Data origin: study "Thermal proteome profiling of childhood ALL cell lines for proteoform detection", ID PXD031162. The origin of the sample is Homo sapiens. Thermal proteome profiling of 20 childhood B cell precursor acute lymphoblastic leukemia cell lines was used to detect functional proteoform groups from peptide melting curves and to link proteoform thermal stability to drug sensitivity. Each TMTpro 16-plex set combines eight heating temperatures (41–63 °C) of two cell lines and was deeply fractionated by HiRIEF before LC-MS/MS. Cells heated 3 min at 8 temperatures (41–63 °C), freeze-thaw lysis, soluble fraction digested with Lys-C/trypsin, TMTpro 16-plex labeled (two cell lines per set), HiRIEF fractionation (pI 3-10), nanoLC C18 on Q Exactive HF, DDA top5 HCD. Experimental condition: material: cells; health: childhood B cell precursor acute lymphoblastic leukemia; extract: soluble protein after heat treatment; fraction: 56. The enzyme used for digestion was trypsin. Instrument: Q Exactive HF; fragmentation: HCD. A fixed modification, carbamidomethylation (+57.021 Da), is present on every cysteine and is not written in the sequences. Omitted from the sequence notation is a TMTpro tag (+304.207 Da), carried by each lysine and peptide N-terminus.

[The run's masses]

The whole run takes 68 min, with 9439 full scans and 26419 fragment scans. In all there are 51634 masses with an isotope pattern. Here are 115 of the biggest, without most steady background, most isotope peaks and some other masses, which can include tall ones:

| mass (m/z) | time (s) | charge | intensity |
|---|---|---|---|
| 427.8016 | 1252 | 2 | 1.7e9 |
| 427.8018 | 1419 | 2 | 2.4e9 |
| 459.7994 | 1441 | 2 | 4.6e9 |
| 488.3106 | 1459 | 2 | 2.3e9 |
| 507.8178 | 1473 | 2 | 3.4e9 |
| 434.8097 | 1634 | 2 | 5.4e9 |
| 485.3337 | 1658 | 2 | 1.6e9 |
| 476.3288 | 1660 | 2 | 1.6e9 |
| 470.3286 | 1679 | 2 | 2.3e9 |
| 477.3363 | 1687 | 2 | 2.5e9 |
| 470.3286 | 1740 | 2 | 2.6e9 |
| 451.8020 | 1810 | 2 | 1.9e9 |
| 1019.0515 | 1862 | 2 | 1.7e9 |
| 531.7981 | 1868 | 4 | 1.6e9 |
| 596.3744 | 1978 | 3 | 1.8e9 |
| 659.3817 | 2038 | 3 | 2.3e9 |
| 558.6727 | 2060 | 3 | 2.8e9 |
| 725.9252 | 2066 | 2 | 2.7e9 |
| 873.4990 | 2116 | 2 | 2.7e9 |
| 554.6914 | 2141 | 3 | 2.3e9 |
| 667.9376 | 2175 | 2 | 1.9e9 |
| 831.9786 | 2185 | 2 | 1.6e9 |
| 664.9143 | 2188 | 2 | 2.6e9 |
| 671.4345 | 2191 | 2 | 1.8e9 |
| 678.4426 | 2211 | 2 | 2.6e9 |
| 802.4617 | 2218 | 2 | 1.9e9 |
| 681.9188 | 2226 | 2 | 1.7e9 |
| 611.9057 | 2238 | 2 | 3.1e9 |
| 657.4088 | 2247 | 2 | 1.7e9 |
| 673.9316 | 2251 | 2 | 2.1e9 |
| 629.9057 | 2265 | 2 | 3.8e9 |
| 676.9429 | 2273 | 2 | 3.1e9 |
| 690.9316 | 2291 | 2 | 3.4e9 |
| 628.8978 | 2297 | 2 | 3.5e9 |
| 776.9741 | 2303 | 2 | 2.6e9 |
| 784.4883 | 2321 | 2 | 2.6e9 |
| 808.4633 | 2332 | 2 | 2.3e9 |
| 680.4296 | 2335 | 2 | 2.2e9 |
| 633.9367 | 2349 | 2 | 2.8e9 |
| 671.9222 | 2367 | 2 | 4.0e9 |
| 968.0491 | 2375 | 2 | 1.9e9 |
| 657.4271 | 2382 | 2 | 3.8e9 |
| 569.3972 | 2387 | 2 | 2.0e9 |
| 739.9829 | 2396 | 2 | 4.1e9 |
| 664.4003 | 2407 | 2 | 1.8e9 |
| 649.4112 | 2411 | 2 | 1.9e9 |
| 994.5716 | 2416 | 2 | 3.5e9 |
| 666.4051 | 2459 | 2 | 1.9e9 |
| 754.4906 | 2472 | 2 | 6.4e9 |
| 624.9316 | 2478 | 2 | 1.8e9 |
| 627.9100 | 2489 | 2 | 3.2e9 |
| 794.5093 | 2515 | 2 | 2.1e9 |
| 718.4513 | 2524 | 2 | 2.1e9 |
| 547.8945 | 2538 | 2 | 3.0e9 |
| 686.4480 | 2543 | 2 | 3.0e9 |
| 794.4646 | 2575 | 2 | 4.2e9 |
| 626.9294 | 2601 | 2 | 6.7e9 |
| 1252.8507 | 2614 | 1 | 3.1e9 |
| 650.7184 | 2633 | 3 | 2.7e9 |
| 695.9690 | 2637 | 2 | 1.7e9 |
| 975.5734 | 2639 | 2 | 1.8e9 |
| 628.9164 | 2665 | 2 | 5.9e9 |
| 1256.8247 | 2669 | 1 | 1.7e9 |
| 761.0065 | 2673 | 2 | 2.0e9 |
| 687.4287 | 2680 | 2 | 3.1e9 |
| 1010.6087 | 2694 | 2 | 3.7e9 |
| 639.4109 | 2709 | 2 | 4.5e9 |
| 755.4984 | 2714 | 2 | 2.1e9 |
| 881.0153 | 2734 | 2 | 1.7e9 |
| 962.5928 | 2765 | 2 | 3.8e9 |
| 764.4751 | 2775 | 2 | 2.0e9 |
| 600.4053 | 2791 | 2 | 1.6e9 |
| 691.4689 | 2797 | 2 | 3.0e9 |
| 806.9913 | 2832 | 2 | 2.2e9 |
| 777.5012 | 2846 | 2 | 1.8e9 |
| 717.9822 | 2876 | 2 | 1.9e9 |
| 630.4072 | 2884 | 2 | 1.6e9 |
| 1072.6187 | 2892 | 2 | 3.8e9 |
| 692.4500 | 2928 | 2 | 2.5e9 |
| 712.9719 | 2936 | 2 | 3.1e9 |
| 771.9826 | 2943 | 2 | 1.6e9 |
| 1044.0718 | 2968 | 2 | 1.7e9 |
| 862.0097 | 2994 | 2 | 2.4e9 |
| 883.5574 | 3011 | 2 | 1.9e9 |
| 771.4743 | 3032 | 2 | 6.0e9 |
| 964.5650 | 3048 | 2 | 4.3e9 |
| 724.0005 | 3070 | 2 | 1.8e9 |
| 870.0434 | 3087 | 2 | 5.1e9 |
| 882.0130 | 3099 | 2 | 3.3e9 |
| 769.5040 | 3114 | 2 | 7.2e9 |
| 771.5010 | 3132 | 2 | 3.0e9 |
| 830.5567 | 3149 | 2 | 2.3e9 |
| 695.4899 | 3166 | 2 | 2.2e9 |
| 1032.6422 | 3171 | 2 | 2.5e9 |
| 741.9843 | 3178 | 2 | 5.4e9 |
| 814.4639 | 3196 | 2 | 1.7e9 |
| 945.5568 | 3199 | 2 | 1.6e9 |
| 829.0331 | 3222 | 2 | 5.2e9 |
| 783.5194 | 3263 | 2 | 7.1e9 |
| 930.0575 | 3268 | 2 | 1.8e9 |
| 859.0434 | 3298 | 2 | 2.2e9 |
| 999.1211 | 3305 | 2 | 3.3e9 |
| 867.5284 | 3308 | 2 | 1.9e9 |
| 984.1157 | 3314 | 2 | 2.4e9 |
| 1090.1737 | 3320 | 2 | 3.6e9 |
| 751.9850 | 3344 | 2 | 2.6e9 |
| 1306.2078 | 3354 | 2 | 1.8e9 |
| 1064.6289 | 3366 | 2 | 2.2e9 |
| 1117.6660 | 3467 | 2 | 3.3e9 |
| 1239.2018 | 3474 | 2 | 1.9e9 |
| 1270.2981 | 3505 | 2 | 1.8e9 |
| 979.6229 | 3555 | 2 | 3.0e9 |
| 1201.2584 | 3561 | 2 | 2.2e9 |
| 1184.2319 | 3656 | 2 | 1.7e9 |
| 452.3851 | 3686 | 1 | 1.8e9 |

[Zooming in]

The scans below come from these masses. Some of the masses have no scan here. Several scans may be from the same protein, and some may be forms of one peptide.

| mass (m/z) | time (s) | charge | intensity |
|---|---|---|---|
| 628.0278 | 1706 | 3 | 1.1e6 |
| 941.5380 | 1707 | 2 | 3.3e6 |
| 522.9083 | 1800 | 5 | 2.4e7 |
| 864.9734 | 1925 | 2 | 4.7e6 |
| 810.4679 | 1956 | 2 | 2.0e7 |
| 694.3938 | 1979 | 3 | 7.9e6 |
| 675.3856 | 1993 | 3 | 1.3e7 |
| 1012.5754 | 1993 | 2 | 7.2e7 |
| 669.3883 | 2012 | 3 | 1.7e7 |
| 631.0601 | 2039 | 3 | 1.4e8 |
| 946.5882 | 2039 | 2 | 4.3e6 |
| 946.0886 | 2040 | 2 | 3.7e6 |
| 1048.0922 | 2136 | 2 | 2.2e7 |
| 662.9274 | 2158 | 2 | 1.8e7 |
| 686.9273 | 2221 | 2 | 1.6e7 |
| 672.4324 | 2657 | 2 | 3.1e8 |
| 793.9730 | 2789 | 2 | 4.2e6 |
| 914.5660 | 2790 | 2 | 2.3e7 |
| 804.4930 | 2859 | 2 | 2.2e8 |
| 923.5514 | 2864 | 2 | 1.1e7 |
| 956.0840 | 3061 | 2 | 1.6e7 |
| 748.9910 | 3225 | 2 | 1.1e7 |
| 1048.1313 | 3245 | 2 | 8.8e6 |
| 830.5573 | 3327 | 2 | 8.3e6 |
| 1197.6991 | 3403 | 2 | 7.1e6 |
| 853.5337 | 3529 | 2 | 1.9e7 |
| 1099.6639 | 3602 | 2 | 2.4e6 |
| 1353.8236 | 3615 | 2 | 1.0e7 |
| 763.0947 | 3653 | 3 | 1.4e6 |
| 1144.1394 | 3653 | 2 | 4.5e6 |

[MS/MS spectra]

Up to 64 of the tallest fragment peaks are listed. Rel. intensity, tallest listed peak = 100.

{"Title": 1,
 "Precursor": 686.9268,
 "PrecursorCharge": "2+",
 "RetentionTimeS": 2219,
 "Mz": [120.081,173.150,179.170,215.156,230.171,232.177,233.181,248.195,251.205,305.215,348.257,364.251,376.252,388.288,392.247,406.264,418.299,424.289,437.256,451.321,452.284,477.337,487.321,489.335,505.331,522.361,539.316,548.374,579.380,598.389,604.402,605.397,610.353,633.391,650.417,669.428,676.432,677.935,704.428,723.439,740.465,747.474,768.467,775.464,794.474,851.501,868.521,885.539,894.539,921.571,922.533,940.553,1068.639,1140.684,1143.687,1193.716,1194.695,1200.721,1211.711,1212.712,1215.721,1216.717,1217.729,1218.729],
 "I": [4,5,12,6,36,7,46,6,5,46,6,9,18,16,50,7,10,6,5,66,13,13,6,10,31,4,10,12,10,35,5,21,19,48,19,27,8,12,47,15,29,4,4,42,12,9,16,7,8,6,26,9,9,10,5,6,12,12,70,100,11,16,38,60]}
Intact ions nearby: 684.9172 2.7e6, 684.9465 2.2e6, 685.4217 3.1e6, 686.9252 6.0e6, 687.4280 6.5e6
Possible peptides:
#1 SIQAAFK (confident)
Source protein: Serine/threonine-protein kinase VRK3 (VRK3, Q8IV63)
Marked peaks: immonium F = 120.08, cleaved tag = 305.22, a1 = 364.25, b1 = 392.25, y1 = 451.32, a2 = 477.34, b2-H2O = 487.32, b2 = 505.33, y2 = 598.39, a3 = 605.40, b3 = 633.39, y3 = 669.43, a4 = 676.43, b4 = 704.43, y4-NH3 = 723.44, y4 = 740.47, a5 = 747.47, b5 = 775.46, y5-NH3 = 851.50, y5 = 868.52, a6 = 894.54, b6 = 922.53

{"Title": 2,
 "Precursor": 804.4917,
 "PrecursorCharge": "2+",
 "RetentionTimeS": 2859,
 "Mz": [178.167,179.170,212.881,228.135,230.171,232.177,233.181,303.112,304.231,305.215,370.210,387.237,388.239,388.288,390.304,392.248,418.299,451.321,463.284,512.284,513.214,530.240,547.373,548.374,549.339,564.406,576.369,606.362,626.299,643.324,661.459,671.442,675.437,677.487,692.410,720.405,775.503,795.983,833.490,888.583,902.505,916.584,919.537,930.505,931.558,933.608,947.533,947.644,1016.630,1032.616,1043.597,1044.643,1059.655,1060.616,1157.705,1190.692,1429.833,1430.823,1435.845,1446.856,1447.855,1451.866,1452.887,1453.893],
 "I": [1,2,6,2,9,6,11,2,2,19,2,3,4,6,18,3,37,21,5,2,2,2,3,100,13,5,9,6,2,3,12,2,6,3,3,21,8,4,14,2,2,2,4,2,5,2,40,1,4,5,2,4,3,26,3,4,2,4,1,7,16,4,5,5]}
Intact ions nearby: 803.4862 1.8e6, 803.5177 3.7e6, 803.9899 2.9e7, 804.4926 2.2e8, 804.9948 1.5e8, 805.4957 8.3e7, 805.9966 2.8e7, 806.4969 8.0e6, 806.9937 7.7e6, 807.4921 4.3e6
Possible peptides:
#1 IMGNLNLPK (confident)
Source protein: Persulfide dioxygenase ETHE1, mitochondrial (ETHE1, O95571)
Marked peaks: int. NL = 228.14, int. MGN = 303.11, cleaved tag = 305.22, a1 = 390.30, b1 = 418.30, y1 = 451.32, y2 = 548.37, b2 = 549.34, b3 = 606.36, y3 = 661.46, a4 = 692.41, b4 = 720.41, y4 = 775.50, precursor-NH3++ = 795.98, b5 = 833.49, y5 = 888.58, a6 = 919.54, b6-NH3 = 930.51, b6 = 947.53, a7 = 1032.62, b7-NH3 = 1043.60, y7 = 1059.66, b7 = 1060.62, y8 = 1190.69

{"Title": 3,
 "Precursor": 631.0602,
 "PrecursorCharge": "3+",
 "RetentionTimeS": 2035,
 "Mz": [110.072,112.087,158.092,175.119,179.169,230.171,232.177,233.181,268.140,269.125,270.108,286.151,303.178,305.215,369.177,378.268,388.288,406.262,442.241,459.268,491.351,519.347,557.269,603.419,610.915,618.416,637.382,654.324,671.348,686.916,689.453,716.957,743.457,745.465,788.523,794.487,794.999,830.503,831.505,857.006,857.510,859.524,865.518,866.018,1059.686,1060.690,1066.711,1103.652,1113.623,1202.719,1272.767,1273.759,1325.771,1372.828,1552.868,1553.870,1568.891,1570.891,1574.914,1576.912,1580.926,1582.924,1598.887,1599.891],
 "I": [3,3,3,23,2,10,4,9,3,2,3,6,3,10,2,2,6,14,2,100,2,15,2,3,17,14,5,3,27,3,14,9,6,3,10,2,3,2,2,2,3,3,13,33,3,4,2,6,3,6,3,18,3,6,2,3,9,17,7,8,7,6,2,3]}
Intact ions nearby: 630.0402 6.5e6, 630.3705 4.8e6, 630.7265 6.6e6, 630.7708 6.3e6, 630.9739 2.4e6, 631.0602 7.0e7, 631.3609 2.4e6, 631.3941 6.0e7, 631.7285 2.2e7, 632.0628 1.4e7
Possible peptides:
#1 TLVAVKPDGVQR (confident)
Source protein: Nucleoside diphosphate kinase, mitochondrial (NME4, O00746)
Marked peaks: immonium R-NH3 = 112.09, y1-NH3 = 158.09, y1 = 175.12, int. PDG = 270.11, y2-NH3 = 286.15, y2 = 303.18, cleaved tag = 305.22, int. PDGV = 369.18, a1 = 378.27, b1 = 406.26, y4-NH3 = 442.24, y4 = 459.27, a2 = 491.35, b2 = 519.35, y5-NH3 = 557.27, int. AVK = 603.42, b6++ = 610.92, b3 = 618.42, y9++ = 637.38, y6-NH3 = 654.32, y6 = 671.35, y10++ = 686.92, b4 = 689.45, b8++ = 716.96, y11++ = 743.46, b9++ = 745.47, b5 = 788.52, b10++ = 795.00, y7 = 1103.65, y8 = 1202.72, y9 = 1273.76, y10 = 1372.83

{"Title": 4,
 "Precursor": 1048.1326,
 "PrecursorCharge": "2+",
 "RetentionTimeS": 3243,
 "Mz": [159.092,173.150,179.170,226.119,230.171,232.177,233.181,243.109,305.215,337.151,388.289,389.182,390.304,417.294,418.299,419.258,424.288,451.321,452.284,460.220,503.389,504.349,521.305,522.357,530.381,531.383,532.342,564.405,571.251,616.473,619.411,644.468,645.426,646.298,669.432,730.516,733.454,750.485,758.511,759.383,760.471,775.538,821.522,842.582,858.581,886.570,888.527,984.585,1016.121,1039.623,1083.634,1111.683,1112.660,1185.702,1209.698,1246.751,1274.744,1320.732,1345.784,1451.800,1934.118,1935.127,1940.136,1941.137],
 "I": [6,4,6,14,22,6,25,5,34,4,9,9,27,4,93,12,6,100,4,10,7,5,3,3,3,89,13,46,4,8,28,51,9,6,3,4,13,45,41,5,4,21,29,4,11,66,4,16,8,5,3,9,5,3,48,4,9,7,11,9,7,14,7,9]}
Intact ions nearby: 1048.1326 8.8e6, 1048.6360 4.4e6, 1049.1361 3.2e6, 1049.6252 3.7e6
Possible peptides:
#1 LLINQPQYAWLK (confident)
Source protein: Alpha-aminoadipic semialdehyde dehydrogenase (ALDH7A1, P49419)
Marked peaks: immonium W = 159.09, int. QP = 226.12, int. NQ = 243.11, cleaved tag = 305.22, int. PQY = 389.18, a1 = 390.30, b1 = 418.30, y1 = 451.32, int. PQYA = 460.22, a2 = 503.39, b2 = 531.38, y2 = 564.41, a3 = 616.47, b3 = 644.47, int. PQYAW = 646.30, a4 = 730.52, y3-NH3 = 733.45, y3 = 750.49, b4 = 758.51, int. PQYAWL = 759.38, y4 = 821.52, a5 = 858.58, b5 = 886.57, y5 = 984.59, precursor-NH3++ = 1039.62, b7 = 1111.68, y7 = 1209.70, a8 = 1246.75, b8 = 1274.74, y8-NH3 = 1320.73, b9 = 1345.78, y9 = 1451.80

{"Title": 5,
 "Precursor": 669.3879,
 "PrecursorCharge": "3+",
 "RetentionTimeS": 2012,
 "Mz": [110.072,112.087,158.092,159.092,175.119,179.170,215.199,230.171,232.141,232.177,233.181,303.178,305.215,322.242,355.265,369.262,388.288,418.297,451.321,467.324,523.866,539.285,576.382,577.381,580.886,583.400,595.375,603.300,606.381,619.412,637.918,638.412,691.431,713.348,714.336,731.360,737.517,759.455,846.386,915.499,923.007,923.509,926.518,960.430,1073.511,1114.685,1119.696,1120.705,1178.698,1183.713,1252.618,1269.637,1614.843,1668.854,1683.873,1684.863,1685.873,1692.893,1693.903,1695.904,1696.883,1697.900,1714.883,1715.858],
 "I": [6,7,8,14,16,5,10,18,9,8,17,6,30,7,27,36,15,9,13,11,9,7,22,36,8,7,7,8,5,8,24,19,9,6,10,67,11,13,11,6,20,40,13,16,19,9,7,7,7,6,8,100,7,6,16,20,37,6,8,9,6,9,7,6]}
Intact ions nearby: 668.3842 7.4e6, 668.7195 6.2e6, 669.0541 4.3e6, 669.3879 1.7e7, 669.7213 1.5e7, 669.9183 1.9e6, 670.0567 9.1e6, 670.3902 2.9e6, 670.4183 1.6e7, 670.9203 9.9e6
Possible peptides:
#1 KPVLNDQNWAGR (confident)
Source protein: Protein EVI2B (EVI2B, P34910)
Marked peaks: immonium R-NH3 = 112.09, y1-NH3 = 158.09, immonium W = 159.09, y1 = 175.12, y2 = 232.14, y3 = 303.18, cleaved tag = 305.22, b1++ = 369.26, b3++ = 467.32, b4++ = 523.87, int. PVLND = 539.29, b5++ = 580.89, y5 = 603.30, y6-NH3 = 714.34, y6 = 731.36, b1 = 737.52, b8++ = 759.46, y7 = 846.39, y8 = 960.43, y9 = 1073.51, y11-NH3 = 1252.62, y11 = 1269.64

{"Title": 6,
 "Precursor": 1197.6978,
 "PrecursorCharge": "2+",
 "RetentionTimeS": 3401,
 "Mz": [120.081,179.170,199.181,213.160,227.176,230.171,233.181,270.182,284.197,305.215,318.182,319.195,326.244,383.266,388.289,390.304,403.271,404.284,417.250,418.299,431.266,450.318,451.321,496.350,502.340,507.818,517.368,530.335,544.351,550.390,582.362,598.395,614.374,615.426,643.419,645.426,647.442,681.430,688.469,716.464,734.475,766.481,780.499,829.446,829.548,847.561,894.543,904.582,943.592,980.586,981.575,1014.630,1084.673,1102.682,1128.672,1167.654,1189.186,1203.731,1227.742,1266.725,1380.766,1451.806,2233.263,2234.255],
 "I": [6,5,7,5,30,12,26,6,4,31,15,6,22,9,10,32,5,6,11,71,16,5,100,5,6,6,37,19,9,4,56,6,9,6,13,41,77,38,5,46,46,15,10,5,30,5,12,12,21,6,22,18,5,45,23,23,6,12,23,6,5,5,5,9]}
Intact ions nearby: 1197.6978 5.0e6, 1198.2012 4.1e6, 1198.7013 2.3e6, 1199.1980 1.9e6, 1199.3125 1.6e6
Possible peptides:
#1 IVQALNANVWSNVVMK (confident)
Source protein: Alpha- and gamma-adaptin-binding protein p34 (AAGAB, Q6PD74)
Marked peaks: cleaved tag = 305.22, a1 = 390.30, b1 = 418.30, y1 = 451.32, b2 = 517.37, y2 = 582.36, b3 = 645.43, y3 = 681.43, a4 = 688.47, b4 = 716.46, y4 = 780.50, b5 = 829.55, y5 = 894.54, b6 = 943.59, y6 = 981.58, b7 = 1014.63, b8 = 1128.67, y7 = 1167.65, precursor-NH3++ = 1189.19, b9 = 1227.74, y8 = 1266.73, y9 = 1380.77, y10 = 1451.81

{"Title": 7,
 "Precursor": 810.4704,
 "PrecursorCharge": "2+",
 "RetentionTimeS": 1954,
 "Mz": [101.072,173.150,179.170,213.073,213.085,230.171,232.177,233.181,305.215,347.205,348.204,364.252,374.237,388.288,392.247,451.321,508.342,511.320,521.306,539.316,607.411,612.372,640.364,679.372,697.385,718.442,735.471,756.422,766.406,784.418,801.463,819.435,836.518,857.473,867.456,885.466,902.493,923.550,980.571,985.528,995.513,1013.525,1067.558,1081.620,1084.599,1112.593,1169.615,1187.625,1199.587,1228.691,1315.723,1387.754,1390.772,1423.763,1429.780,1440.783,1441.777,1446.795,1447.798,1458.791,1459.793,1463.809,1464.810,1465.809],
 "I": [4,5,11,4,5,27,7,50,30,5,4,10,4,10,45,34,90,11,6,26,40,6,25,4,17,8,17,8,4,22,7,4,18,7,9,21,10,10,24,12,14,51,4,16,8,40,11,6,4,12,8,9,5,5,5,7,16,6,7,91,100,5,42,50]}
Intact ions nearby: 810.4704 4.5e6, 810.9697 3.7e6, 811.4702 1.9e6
Possible peptides:
#1 SFTGSTQVGK (confident)
Source protein: Alpha-aminoadipic semialdehyde dehydrogenase (ALDH7A1, P49419)
Marked peaks: immonium Q = 101.07, cleaved tag = 305.22, a1 = 364.25, b1 = 392.25, y1 = 451.32, y2 = 508.34, a2 = 511.32, b2-H2O = 521.31, b2 = 539.32, y3 = 607.41, a3 = 612.37, b3 = 640.36, b4-H2O = 679.37, b4 = 697.39, y4-NH3 = 718.44, y4 = 735.47, a5 = 756.42, b5-H2O = 766.41, b5 = 784.42, precursor-H2O++ = 801.46, y5 = 836.52, a6 = 857.47, b6-H2O = 867.46, b6 = 885.47, y6 = 923.55, y7 = 980.57, a7 = 985.53, b7-H2O = 995.51, b7 = 1013.53, y8 = 1081.62, a8 = 1084.60, b8 = 1112.59, b9 = 1169.62, y9 = 1228.69

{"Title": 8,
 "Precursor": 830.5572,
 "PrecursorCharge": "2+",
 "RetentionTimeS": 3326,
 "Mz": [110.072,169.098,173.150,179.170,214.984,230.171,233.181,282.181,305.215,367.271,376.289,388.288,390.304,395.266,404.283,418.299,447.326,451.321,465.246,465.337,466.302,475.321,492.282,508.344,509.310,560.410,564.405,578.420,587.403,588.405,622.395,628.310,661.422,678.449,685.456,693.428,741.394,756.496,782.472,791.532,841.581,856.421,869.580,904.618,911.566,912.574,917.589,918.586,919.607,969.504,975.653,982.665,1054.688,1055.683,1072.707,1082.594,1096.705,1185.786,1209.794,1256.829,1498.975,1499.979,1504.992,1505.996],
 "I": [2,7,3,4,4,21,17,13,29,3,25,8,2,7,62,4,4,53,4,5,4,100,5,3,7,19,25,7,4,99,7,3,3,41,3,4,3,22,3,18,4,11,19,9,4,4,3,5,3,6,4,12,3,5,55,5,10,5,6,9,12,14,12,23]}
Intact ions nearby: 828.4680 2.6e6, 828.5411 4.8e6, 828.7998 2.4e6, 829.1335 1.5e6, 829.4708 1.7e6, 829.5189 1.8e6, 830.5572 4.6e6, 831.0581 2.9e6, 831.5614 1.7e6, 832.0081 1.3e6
Possible peptides:
#1 VALPALINIK (confident)
Source protein: E3 ubiquitin-protein transferase RMND5A (RMND5A, Q9H871)
Marked peaks: int. PA = 169.10, int. ALP = 282.18, cleaved tag = 305.22, a1 = 376.29, int. LPAL = 395.27, b1 = 404.28, a2 = 447.33, y1 = 451.32, b2 = 475.32, int. PALIN = 509.31, a3 = 560.41, y2 = 564.41, b3 = 588.41, int. PALINI = 622.40, y3-NH3 = 661.42, y3 = 678.45, b4 = 685.46, b5 = 756.50, y4 = 791.53, a6 = 841.58, b6 = 869.58, y5 = 904.62, y6 = 975.65, b7 = 982.67, y7-NH3 = 1055.68, y7 = 1072.71, b8 = 1096.71, y8 = 1185.79, b9 = 1209.79, y9 = 1256.83

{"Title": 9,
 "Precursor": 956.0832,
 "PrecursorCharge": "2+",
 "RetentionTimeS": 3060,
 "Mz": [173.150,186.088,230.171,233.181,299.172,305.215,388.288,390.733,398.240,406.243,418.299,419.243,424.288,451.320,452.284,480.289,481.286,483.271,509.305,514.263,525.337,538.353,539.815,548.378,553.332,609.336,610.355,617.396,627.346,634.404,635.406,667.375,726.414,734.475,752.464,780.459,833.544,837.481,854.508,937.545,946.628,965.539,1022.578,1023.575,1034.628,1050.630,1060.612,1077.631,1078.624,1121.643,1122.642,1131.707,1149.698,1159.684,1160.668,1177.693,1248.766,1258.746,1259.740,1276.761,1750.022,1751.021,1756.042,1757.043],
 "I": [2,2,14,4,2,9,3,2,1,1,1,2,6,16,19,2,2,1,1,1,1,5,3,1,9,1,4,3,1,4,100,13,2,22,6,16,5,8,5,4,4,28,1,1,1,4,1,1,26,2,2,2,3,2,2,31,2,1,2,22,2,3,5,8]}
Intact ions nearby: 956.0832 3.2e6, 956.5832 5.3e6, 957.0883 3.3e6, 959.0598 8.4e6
Possible peptides:
#1 FTGGLGQLVVPSK (confident)
Source protein: TSC22 domain family protein 4 (TSC22D4, Q9Y3Q8)
Marked peaks: int. GQ = 186.09, int. LGQ = 299.17, cleaved tag = 305.22, int. GQLV = 398.24, a1 = 424.29, y1 = 451.32, b1 = 452.28, a2 = 525.34, y2 = 538.35, b2 = 553.33, b3 = 610.36, y3-H2O = 617.40, y3 = 635.41, b4 = 667.38, y4 = 734.48, a5 = 752.46, b5 = 780.46, y5 = 833.54, b6 = 837.48, a7 = 937.55, y6 = 946.63, b7 = 965.54, a8 = 1050.63, b8-H2O = 1060.61, b8 = 1078.62, y8 = 1131.71, a9 = 1149.70, b9-H2O = 1159.68, b9-NH3 = 1160.67, b9 = 1177.69, a10 = 1248.77, b10-H2O = 1258.75, b10-NH3 = 1259.74, b10 = 1276.76

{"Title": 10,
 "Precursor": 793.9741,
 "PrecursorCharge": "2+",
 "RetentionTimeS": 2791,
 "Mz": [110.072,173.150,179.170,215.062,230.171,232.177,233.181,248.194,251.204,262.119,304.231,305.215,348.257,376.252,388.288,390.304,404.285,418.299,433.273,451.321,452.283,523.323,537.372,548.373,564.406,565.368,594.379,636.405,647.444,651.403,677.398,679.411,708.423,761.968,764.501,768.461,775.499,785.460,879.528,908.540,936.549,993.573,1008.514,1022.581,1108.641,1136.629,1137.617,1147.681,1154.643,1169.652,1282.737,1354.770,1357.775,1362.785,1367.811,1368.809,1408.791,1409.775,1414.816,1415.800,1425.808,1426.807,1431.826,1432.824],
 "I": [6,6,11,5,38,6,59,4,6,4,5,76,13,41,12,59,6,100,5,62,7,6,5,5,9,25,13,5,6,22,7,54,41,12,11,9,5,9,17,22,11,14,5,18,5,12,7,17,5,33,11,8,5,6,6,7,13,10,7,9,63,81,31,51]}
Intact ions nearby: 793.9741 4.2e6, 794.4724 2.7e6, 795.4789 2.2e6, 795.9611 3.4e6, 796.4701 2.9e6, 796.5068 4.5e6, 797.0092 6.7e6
Possible peptides:
#1 IFNLSGGE[Methyl]K (probable)
Source protein: Structural maintenance of chromosomes protein 4 (SMC4, Q9NTJ3)
Marked peaks: int. FN = 262.12, cleaved tag = 305.22, a1 = 390.30, b1 = 418.30, y1 = 451.32, a2 = 537.37, b2 = 565.37, y2 = 594.38, y3 = 651.40, b3 = 679.41, y4 = 708.42, precursor-NH3++ = 785.46, b5 = 879.53, y6 = 908.54, b6 = 936.55, b7 = 993.57, y7 = 1022.58, a8 = 1108.64, b8 = 1136.63, y8 = 1169.65

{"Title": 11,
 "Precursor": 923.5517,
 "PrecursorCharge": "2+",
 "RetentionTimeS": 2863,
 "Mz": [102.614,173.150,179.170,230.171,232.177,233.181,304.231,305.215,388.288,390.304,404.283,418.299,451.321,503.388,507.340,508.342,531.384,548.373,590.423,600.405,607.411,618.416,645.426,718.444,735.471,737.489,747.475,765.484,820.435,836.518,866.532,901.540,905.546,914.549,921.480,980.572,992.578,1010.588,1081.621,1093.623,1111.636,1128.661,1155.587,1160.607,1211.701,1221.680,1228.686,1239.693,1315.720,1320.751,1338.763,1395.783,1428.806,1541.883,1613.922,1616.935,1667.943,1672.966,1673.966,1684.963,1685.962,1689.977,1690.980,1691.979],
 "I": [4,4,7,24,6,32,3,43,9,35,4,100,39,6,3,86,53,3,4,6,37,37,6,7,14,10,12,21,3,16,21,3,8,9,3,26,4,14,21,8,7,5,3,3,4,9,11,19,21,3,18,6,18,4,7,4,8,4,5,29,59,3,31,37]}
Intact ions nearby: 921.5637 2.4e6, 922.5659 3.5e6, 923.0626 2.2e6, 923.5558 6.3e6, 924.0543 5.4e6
Compared with scan 7, the neutral mass is about 226.16 Da heavier. Shared peaks include scan 7's y1, y2, y3, y4, y5, y7, y8 and y9. Moved by the same mass: that scan's b1 to 618.42 (b3 here), b2 to 765.48 (b4 here), b3 to 866.53 (b5 here), b5 to 1010.59 (b7 here), b6 to 1111.64 (b8 here).
Possible peptides:
#1 LLSFTGSTQVGK (confident)
Source protein: Alpha-aminoadipic semialdehyde dehydrogenase (ALDH7A1, P49419)
Marked peaks: cleaved tag = 305.22, a1 = 390.30, b1 = 418.30, y1 = 451.32, a2 = 503.39, y2 = 508.34, b2 = 531.38, a3 = 590.42, b3-H2O = 600.41, y3 = 607.41, b3 = 618.42, y4-NH3 = 718.44, y4 = 735.47, a4 = 737.49, b4-H2O = 747.48, b4 = 765.48, y5 = 836.52, b5 = 866.53, b6-H2O = 905.55, precursor-H2O++ = 914.55, y7 = 980.57, b7-H2O = 992.58, b7 = 1010.59, y8 = 1081.62, b8-H2O = 1093.62, b8 = 1111.64, a9 = 1211.70, b9-H2O = 1221.68, y9 = 1228.69, b9 = 1239.69, y10 = 1315.72, b10-H2O = 1320.75, b10 = 1338.76, b11 = 1395.78, y11 = 1428.81

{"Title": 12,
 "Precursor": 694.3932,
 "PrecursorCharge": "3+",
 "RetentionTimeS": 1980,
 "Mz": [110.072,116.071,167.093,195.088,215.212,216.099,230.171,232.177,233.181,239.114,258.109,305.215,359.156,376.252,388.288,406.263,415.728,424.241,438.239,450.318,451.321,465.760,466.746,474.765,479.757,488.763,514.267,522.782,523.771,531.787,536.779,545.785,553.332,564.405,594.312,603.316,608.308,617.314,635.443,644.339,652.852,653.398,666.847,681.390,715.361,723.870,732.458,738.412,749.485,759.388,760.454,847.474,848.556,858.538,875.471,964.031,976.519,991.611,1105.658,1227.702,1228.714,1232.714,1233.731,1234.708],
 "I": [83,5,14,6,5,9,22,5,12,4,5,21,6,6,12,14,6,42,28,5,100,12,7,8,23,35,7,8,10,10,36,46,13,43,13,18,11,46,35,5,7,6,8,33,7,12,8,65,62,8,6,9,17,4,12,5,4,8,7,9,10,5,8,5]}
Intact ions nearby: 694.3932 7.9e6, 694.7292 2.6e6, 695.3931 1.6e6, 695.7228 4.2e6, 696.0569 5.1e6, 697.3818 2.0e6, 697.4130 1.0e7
Possible peptides:
#1 TFQGHTNE[Methyl]VNAIK (probable)
Source protein: F-box-like/WD repeat-containing protein TBL1XR1 (TBL1XR1, Q9BZK7) (or a close relative)
Marked peaks: immonium H = 110.07, int. GH-CO = 167.09, int. GH = 195.09, int. TN = 216.10, int. HT = 239.11, int. NE[Methyl] = 258.11, cleaved tag = 305.22, int. TNE[Methyl] = 359.16, b1 = 406.26, b5++ = 438.24, y1 = 451.32, b6-H2O++ = 479.76, b6++ = 488.76, b7-H2O++ = 536.78, b7++ = 545.79, b2 = 553.33, y2 = 564.41, b8-H2O++ = 608.31, b8++ = 617.31, y3 = 635.44, a3 = 653.40, b9++ = 666.85, b3 = 681.39, b10-NH3++ = 715.36, b10++ = 723.87, y4-NH3 = 732.46, b4 = 738.41, y4 = 749.49, b11++ = 759.39, a5 = 847.47, y5 = 848.56, b5 = 875.47, b6 = 976.52, y6 = 991.61, y7 = 1105.66

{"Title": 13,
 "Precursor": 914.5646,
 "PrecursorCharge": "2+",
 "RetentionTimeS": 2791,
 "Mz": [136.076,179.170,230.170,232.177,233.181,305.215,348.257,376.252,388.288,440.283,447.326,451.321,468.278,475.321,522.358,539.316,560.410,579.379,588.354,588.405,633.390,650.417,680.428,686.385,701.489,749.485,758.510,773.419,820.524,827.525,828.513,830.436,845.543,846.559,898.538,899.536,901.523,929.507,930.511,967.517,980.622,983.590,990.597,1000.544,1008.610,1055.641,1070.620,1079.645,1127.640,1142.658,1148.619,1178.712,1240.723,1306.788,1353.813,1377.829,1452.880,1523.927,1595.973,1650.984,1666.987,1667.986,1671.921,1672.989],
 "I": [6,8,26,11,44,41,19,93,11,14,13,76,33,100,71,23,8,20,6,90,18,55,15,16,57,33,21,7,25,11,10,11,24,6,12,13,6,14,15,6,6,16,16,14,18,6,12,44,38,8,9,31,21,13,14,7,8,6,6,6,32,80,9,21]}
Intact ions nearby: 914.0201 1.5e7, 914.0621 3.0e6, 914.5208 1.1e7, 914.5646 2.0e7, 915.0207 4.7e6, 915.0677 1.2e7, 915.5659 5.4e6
Possible peptides:
#1 AVLLGSYAVQAK (confident)
Source protein: Ezrin (EZR, P15311)
Marked peaks: immonium Y = 136.08, cleaved tag = 305.22, a1 = 348.26, b1 = 376.25, a2 = 447.33, y1 = 451.32, b2 = 475.32, y2 = 522.36, a3 = 560.41, b3 = 588.41, y3-NH3 = 633.39, y3 = 650.42, b4 = 701.49, y4 = 749.49, b5 = 758.51, y5 = 820.52, b6-H2O = 827.53, b6 = 845.54, y6 = 983.59, b7-H2O = 990.60, b7 = 1008.61, y7 = 1070.62, b8 = 1079.65, y8 = 1127.64, b9 = 1178.71, y9 = 1240.72, y10 = 1353.81, y11 = 1452.88

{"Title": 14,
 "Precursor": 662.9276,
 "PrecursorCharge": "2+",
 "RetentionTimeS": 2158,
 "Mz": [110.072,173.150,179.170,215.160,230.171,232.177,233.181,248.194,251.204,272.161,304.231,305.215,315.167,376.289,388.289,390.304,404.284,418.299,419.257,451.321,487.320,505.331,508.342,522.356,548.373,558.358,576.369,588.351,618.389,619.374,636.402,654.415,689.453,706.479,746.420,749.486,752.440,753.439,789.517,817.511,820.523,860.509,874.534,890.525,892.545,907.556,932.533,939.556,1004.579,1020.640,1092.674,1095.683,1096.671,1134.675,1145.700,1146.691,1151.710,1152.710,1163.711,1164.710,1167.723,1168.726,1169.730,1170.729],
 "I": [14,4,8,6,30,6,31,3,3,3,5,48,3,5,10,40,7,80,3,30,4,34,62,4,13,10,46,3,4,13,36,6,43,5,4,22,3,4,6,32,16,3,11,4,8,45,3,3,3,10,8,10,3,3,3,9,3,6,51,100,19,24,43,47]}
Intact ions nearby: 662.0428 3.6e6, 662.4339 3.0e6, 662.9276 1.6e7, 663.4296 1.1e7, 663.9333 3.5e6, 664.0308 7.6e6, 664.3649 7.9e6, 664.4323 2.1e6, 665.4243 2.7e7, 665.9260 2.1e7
Possible peptides:
#1 ISALQGK (confident)
Source protein: Zinc finger protein 638 (ZNF638, Q14966)
Marked peaks: int. SAL = 272.16, cleaved tag = 305.22, a1 = 390.30, b1 = 418.30, y1 = 451.32, b2-H2O = 487.32, b2 = 505.33, y2 = 508.34, a3 = 548.37, b3-H2O = 558.36, b3 = 576.37, y3-H2O = 618.39, y3-NH3 = 619.37, y3 = 636.40, precursor-NH3++ = 654.42, b4 = 689.45, y4 = 749.49, a5 = 789.52, b5 = 817.51, y5 = 820.52, b6 = 874.53, y6-NH3 = 890.53, y6 = 907.56

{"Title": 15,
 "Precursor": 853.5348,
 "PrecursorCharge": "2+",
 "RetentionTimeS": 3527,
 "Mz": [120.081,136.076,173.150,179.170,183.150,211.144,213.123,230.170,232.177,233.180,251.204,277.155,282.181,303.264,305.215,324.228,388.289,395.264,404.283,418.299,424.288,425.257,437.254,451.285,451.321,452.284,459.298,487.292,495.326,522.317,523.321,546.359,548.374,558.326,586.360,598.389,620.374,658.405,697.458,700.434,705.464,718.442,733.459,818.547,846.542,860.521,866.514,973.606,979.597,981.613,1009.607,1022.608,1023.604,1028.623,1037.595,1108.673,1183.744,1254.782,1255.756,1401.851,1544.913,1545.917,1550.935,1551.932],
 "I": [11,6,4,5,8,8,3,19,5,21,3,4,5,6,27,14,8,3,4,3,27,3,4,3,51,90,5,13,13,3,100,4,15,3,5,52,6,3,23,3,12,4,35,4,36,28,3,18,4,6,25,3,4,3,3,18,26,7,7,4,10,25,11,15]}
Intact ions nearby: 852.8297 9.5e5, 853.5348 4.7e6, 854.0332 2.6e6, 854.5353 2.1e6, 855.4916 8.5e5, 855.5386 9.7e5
Possible peptides:
#1 FAPILYVFK (confident)
Source protein: Alpha-aminoadipic semialdehyde dehydrogenase (ALDH7A1, P49419)
Marked peaks: immonium F = 120.08, immonium Y = 136.08, int. PI-CO = 183.15, int. PI = 211.14, int. LY = 277.16, int. API = 282.18, cleaved tag = 305.22, int. PIL = 324.23, int. APIL = 395.26, a1 = 424.29, y1 = 451.32, b1 = 452.28, int. PILY = 487.29, a2 = 495.33, b2 = 523.32, int. PILYV = 586.36, y2 = 598.39, b3 = 620.37, y3 = 697.46, a4 = 705.46, b4 = 733.46, a5 = 818.55, b5 = 846.54, y4 = 860.52, y5 = 973.61, a6 = 981.61, b6 = 1009.61, b7 = 1108.67, y7 = 1183.74, y8 = 1254.78

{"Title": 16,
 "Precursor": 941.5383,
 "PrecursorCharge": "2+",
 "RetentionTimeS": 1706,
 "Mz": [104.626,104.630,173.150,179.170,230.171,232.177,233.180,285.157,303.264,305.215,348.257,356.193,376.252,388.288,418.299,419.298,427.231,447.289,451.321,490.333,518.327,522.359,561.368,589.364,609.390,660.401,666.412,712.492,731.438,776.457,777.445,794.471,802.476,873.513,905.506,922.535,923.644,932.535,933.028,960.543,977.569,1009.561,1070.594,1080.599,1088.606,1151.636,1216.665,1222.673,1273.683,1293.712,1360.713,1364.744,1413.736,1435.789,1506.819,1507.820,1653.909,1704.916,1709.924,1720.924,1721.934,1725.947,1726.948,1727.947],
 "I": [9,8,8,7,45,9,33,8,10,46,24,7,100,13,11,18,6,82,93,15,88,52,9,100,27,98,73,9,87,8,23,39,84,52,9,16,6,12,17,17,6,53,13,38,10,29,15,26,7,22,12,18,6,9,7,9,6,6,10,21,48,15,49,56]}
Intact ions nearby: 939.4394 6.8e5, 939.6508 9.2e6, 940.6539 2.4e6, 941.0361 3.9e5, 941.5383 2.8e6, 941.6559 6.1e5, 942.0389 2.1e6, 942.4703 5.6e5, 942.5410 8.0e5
Possible peptides:
#1 AAAAAAAASQQGSAK (confident)
Source protein: F-box-like/WD repeat-containing protein TBL1XR1 (TBL1XR1, Q9BZK7)
Marked peaks: int. AAAA = 285.16, cleaved tag = 305.22, a1 = 348.26, b1 = 376.25, a2 = 419.30, b2 = 447.29, y1 = 451.32, a3 = 490.33, b3 = 518.33, y2 = 522.36, a4 = 561.37, b4 = 589.36, y3 = 609.39, b5 = 660.40, y4 = 666.41, b6 = 731.44, y5-H2O = 776.46, y5-NH3 = 777.45, y5 = 794.47, b7 = 802.48, b8 = 873.51, y6-NH3 = 905.51, y6 = 922.54, precursor-H2O++ = 932.54, precursor-NH3++ = 933.03, b9 = 960.54, y7 = 1009.56, b10-H2O = 1070.59, y8 = 1080.60, b10 = 1088.61, y9 = 1151.64, b11 = 1216.67, y10 = 1222.67, b12 = 1273.68, y11 = 1293.71, b13 = 1360.71, y12 = 1364.74, b14-H2O = 1413.74, y13 = 1435.79, y14 = 1506.82, y14 isotope = 1507.82

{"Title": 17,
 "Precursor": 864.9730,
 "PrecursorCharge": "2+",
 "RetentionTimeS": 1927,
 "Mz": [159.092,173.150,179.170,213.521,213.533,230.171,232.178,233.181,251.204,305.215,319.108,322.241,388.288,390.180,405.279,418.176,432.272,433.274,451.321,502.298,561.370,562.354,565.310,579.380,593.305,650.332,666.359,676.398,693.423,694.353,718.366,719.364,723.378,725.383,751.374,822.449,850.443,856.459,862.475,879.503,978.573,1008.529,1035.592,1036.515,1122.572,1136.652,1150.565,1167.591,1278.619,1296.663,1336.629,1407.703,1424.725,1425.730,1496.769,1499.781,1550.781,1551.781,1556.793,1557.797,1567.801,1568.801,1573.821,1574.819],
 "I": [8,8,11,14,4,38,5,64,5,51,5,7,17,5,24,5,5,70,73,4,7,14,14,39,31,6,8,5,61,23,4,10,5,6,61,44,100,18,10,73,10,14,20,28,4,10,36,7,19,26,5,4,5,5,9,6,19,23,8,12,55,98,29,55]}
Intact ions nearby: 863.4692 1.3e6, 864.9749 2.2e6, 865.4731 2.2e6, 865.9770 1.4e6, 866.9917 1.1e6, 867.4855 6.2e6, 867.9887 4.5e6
Possible peptides:
#1 QCTGVWNQK (confident)
Source protein: E3 ubiquitin-protein transferase RMND5A (RMND5A, Q9H871)
Marked peaks: immonium W = 159.09, cleaved tag = 305.22, int. CTG = 319.11, a1 = 405.28, int. CTGV = 418.18, b1 = 433.27, y1 = 451.32, y2-H2O = 561.37, y2-NH3 = 562.35, a2 = 565.31, y2 = 579.38, b2 = 593.31, a3 = 666.36, y3-NH3 = 676.40, y3 = 693.42, b3 = 694.35, a4 = 723.38, b4 = 751.37, a5 = 822.45, b5 = 850.44, precursor-NH3++ = 856.46, y4-NH3 = 862.48, y4 = 879.50, y5 = 978.57, a6 = 1008.53, y6 = 1035.59, b6 = 1036.52, a7 = 1122.57, b7 = 1150.57, b8 = 1278.62, y8 = 1296.66

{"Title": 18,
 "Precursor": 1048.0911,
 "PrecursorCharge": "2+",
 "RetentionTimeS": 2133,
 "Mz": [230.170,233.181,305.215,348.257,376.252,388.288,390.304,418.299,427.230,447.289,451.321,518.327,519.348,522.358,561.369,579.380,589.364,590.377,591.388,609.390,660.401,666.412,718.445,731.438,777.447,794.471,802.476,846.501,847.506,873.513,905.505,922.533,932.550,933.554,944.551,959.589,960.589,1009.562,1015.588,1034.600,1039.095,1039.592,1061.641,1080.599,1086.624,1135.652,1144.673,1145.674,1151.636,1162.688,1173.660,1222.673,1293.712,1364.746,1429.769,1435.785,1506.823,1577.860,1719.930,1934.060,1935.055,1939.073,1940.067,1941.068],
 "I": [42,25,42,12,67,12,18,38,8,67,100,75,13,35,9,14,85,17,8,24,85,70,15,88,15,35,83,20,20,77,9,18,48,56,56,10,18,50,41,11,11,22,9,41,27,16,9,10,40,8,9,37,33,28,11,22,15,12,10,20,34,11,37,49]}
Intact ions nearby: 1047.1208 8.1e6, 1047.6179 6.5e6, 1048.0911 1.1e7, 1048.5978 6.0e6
Compared with scan 16, the neutral mass is about 213.11 Da heavier. Shared peaks include that scan's y7, y8, y9, y10, y11, y12, y13 and y14. Shifted by that mass: that scan's b9 to 1173.66 (b12 here), b11 to 1429.77 (b14 here).
Possible peptides:
#1 AAAAAAAAAAASQQGSAK (confident)
Source protein: F-box-like/WD repeat-containing protein TBL1XR1 (TBL1XR1, Q9BZK7)
Marked peaks: cleaved tag = 305.22, a1 = 348.26, b1 = 376.25, b2 = 447.29, y1 = 451.32, b3 = 518.33, y2 = 522.36, a4 = 561.37, b4 = 589.36, y3 = 609.39, b5 = 660.40, y4 = 666.41, b6 = 731.44, y5-NH3 = 777.45, y5 = 794.47, b7 = 802.48, b8 = 873.51, y6-NH3 = 905.51, y6 = 922.53, b9 = 944.55, y7 = 1009.56, b10 = 1015.59, precursor-H2O++ = 1039.10, precursor-H2O++ isotope = 1039.59, y8 = 1080.60, b11 = 1086.62, y9 = 1151.64, b12 = 1173.66, y10 = 1222.67, y11 = 1293.71, y12 = 1364.75, b14 = 1429.77, y13 = 1435.79, y14 = 1506.82, y15 = 1577.86, y17 = 1719.93

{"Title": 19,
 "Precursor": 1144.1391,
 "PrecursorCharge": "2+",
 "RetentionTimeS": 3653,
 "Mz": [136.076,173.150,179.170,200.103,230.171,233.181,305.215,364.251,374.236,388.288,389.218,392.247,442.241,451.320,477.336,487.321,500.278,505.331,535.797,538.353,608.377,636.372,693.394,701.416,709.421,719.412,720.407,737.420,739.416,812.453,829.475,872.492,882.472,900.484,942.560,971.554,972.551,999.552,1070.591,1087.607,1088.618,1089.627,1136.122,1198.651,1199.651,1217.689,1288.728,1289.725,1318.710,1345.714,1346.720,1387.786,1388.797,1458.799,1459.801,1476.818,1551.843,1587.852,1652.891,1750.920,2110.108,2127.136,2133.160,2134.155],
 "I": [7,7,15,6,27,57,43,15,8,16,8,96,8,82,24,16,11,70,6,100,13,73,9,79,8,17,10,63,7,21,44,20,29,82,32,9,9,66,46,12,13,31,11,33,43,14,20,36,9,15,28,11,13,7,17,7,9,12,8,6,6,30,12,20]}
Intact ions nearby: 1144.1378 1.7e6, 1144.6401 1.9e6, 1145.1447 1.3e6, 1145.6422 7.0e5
Possible peptides:
#1 SIMTYVAQFLQYSK (confident)
Source protein: Nesprin-2 (SYNE2, Q8WXH0)
Marked peaks: immonium Y = 136.08, int. AQ = 200.10, cleaved tag = 305.22, a1 = 364.25, int. QFL = 389.22, b1 = 392.25, y1 = 451.32, a2 = 477.34, b2-H2O = 487.32, b2 = 505.33, y2 = 538.35, a3 = 608.38, b3 = 636.37, y3 = 701.42, a4 = 709.42, b4-H2O = 719.41, b4 = 737.42, y4-NH3 = 812.45, y4 = 829.48, a5 = 872.49, b5-H2O = 882.47, b5 = 900.48, y5 = 942.56, a6 = 971.55, a6 isotope = 972.55, b6 = 999.55, b7 = 1070.59, y6 = 1089.63, b8 = 1198.65, b8 isotope = 1199.65, y7 = 1217.69, y8 = 1288.73, b9 = 1345.71, y9 = 1387.79, y9 isotope = 1388.80, b10 = 1458.80

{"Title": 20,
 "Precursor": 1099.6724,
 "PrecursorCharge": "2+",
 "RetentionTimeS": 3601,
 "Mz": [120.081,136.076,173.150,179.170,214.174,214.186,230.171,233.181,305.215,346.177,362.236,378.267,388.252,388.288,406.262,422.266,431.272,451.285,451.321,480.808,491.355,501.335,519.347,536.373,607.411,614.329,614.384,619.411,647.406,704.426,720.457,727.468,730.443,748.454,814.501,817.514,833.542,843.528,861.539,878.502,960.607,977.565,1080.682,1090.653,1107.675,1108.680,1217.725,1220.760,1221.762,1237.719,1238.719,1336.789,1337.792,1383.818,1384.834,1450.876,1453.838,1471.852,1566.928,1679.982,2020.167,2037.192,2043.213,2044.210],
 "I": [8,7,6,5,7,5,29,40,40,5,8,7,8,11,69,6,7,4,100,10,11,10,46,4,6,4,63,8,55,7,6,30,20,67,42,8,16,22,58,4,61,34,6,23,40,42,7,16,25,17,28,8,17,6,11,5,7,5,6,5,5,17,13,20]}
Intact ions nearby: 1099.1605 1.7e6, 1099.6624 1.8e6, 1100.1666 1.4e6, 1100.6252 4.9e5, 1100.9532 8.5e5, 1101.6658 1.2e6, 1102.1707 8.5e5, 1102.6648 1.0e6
Possible peptides:
#1 TIQTIVFLYSLYK isolated at M+1 (probable)
Source protein: Chromodomain-helicase-DNA-binding protein 3 (CHD3, Q12873)
Marked peaks: immonium F = 120.08, immonium Y = 136.08, cleaved tag = 305.22, a1 = 378.27, b1 = 406.26, y1 = 451.32, a2 = 491.36, b2-H2O = 501.34, b2 = 519.35, y2 = 614.38, a3 = 619.41, b3 = 647.41, a4 = 720.46, y3 = 727.47, b4-H2O = 730.44, b4 = 748.45, y4 = 814.50, a5 = 833.54, b5-H2O = 843.53, b5 = 861.54, b6 = 960.61, y5 = 977.57, y6 = 1090.65, b7 = 1107.68, b7 isotope = 1108.68, b8 = 1220.76, b8 isotope = 1221.76, y7 = 1237.72, y7 isotope = 1238.72, y8 = 1336.79, y8 isotope = 1337.79, b9 = 1383.82, b10-NH3 = 1453.84

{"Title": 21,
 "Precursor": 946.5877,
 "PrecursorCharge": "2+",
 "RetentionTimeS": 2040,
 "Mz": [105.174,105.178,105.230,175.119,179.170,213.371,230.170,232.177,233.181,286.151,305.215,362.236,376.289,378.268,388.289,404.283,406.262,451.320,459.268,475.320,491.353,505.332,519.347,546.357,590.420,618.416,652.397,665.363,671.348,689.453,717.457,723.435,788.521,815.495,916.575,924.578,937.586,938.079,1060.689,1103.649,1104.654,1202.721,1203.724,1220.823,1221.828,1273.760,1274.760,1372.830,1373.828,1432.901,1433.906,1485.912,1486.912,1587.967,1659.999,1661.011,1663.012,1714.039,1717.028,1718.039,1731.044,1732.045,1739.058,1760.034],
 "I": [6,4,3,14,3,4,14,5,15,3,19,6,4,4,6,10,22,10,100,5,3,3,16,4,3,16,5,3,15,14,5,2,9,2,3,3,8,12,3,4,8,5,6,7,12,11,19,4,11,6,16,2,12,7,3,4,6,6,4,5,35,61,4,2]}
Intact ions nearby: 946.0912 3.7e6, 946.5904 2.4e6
Possible peptides:
#1 TLVAVKPDGVQR isolated at M+1 (confident)
Source protein: Nucleoside diphosphate kinase, mitochondrial (NME4, O00746)
Marked peaks: y1 = 175.12, y2-NH3 = 286.15, cleaved tag = 305.22, a1 = 378.27, b1 = 406.26, y4 = 459.27, a2 = 491.35, b2 = 519.35, a3 = 590.42, b3 = 618.42, y6 = 671.35, b4 = 689.45, b5 = 788.52, y7 = 1103.65, y7 isotope = 1104.65, y8 = 1202.72, y8 isotope = 1203.72, b6 = 1220.82, b6 isotope = 1221.83, y9 = 1273.76, y9 isotope = 1274.76, y10 = 1372.83, y10 isotope = 1373.83, b8 = 1432.90, b8 isotope = 1433.91, y11 = 1485.91, y11 isotope = 1486.91

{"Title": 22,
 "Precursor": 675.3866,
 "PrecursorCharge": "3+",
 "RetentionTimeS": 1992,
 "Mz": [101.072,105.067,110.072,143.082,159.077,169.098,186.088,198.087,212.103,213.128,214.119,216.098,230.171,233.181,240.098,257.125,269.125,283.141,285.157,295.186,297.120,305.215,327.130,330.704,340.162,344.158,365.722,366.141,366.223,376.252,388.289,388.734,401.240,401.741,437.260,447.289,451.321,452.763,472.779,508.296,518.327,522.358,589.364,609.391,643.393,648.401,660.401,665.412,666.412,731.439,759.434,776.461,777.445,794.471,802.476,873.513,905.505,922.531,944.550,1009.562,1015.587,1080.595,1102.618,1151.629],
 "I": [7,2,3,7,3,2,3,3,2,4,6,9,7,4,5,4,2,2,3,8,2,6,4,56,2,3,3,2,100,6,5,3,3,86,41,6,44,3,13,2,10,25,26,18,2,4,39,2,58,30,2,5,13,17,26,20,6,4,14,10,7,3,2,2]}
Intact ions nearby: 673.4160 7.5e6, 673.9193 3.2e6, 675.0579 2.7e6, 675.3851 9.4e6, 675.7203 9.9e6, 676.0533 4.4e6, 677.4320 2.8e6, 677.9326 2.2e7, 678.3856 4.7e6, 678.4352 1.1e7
Against scan 18, the neutral mass is about 71.03 Da lighter. Shared peaks include scan 18's y2, y3, y4, y5, y6, y7, y8 and y9. Moved by the same mass: scan 18's b12 to 1102.62 (b11 here).
Possible peptides:
#1 AAAAAAAAAASQQGSAK (confident)
Source protein: F-box-like/WD repeat-containing protein TBL1XR1 (TBL1XR1, Q9BZK7)
Marked peaks: immonium Q = 101.07, int. AA = 143.08, int. AS = 159.08, int. QG = 186.09, int. SQ-H2O = 198.09, int. AAA = 214.12, int. SQ = 216.10, int. QQ = 257.13, int. AAAA = 285.16, cleaved tag = 305.22, int. SQQ = 344.16, b1 = 376.25, y5-H2O++ = 388.73, b2 = 447.29, y1 = 451.32, y6-H2O++ = 452.76, b3 = 518.33, y2 = 522.36, b4 = 589.36, y3 = 609.39, y4-H2O = 648.40, b5 = 660.40, y4 = 666.41, b6 = 731.44, y5-H2O = 776.46, y5-NH3 = 777.45, y5 = 794.47, b7 = 802.48, b8 = 873.51, y6-NH3 = 905.51, y6 = 922.53, b9 = 944.55, y7 = 1009.56, b10 = 1015.59, y8 = 1080.60, b11 = 1102.62, y9 = 1151.63

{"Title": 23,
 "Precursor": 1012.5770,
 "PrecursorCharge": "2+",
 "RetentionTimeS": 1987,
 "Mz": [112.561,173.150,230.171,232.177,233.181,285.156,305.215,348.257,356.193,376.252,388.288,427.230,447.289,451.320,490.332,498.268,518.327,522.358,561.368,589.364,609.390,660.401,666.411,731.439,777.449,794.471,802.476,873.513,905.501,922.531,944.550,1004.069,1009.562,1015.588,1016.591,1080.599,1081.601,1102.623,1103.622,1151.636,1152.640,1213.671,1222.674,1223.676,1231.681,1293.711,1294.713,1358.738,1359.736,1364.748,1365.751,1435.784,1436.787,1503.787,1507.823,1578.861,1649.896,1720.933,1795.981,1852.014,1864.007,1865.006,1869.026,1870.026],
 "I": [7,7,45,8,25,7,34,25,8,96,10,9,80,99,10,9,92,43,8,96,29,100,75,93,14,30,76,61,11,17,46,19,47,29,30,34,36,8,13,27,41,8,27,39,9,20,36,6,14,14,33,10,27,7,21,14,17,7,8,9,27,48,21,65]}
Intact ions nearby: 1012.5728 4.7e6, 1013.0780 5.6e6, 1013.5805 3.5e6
Same neutral mass as scan 22, in a different charge state and at about the same time. Recurring here: that scan's y2, y3, y4, y5, y6, y7, y8 and y9.
Possible peptides:
#1 AAAAAAAAAASQQGSAK (confident)
Source protein: F-box-like/WD repeat-containing protein TBL1XR1 (TBL1XR1, Q9BZK7)
Marked peaks: int. AAAA = 285.16, cleaved tag = 305.22, a1 = 348.26, b1 = 376.25, b2 = 447.29, y1 = 451.32, a3 = 490.33, b3 = 518.33, y2 = 522.36, a4 = 561.37, b4 = 589.36, y3 = 609.39, b5 = 660.40, y4 = 666.41, b6 = 731.44, y5-NH3 = 777.45, y5 = 794.47, b7 = 802.48, b8 = 873.51, y6-NH3 = 905.50, y6 = 922.53, b9 = 944.55, precursor-NH3++ = 1004.07, y7 = 1009.56, b10 = 1015.59, b10 isotope = 1016.59, y8 = 1080.60, y8 isotope = 1081.60, b11 = 1102.62, y9 = 1151.64, y10 = 1222.67, y10 isotope = 1223.68, y11 = 1293.71, b13 = 1358.74, y12 = 1364.75, y13 = 1435.78

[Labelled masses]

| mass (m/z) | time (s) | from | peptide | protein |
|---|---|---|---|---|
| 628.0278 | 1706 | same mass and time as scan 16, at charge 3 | AAAAAAAASQQGSAK | TBL1XR1 |
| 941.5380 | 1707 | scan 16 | AAAAAAAASQQGSAK | TBL1XR1 |
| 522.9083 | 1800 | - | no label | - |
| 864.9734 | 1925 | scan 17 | QCTGVWNQK | RMND5A |
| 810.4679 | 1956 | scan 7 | SFTGSTQVGK | ALDH7A1 |
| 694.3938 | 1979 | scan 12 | TFQGHTNE[Methyl]VNAIK | TBL1XR1 (or a close relative) |
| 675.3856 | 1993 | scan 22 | AAAAAAAAAASQQGSAK | TBL1XR1 |
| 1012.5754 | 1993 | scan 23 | AAAAAAAAAASQQGSAK | TBL1XR1 |
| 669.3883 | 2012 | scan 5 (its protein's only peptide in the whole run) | KPVLNDQNWAGR | EVI2B (rests on one peptide) |
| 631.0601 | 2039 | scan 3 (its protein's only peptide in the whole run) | TLVAVKPDGVQR | NME4 (rests on one peptide) |
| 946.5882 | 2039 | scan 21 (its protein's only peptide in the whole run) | TLVAVKPDGVQR isolated at M+1 | NME4 (rests on one peptide) |
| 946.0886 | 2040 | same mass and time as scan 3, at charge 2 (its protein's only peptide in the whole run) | TLVAVKPDGVQR | NME4 (rests on one peptide) |
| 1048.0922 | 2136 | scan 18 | AAAAAAAAAAASQQGSAK | TBL1XR1 |
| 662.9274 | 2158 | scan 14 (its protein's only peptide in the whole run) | ISALQGK | ZNF638 (rests on one peptide) |
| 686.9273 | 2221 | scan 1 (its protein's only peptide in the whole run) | SIQAAFK | VRK3 (rests on one peptide) |
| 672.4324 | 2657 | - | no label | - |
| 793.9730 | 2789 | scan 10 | IFNLSGGE[Methyl]K | SMC4 |
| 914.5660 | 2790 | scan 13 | AVLLGSYAVQAK | EZR |
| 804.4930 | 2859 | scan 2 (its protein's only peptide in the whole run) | IMGNLNLPK | ETHE1 (rests on one peptide) |
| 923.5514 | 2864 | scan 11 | LLSFTGSTQVGK | ALDH7A1 |
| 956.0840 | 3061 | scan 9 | FTGGLGQLVVPSK | TSC22D4 |
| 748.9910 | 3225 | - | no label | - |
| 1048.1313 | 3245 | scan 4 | LLINQPQYAWLK | ALDH7A1 |
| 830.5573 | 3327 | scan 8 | VALPALINIK | RMND5A |
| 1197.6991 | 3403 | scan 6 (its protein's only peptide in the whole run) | IVQALNANVWSNVVMK | AAGAB (rests on one peptide) |
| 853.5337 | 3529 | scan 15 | FAPILYVFK | ALDH7A1 |
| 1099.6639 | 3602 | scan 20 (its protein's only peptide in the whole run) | TIQTIVFLYSLYK isolated at M+1 | CHD3 (rests on one peptide) |
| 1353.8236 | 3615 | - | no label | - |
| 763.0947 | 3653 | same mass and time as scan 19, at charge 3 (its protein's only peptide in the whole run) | SIMTYVAQFLQYSK | SYNE2 (rests on one peptide) |
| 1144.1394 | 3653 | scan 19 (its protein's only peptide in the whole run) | SIMTYVAQFLQYSK | SYNE2 (rests on one peptide) |

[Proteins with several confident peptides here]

- Scans 4, 7, 11 and 15: 4 peptides of Alpha-aminoadipic semialdehyde dehydrogenase (ALDH7A1, P49419). These scans cover residues 32-43, 269-280 and 429-437 of its 539 residues.
- Scans 8 and 17: 2 peptides of E3 ubiquitin-protein transferase RMND5A (RMND5A, Q9H871). These scans cover residues 291-300 and 307-315 of its 391 residues.
- Scans 12, 16, 18, 22 and 23: 4 peptides of F-box-like/WD repeat-containing protein TBL1XR1 (TBL1XR1, Q9BZK7). These scans cover residues 108-125 and 344-356 of its 514 residues. 1 of the peptides could also come from a close relative.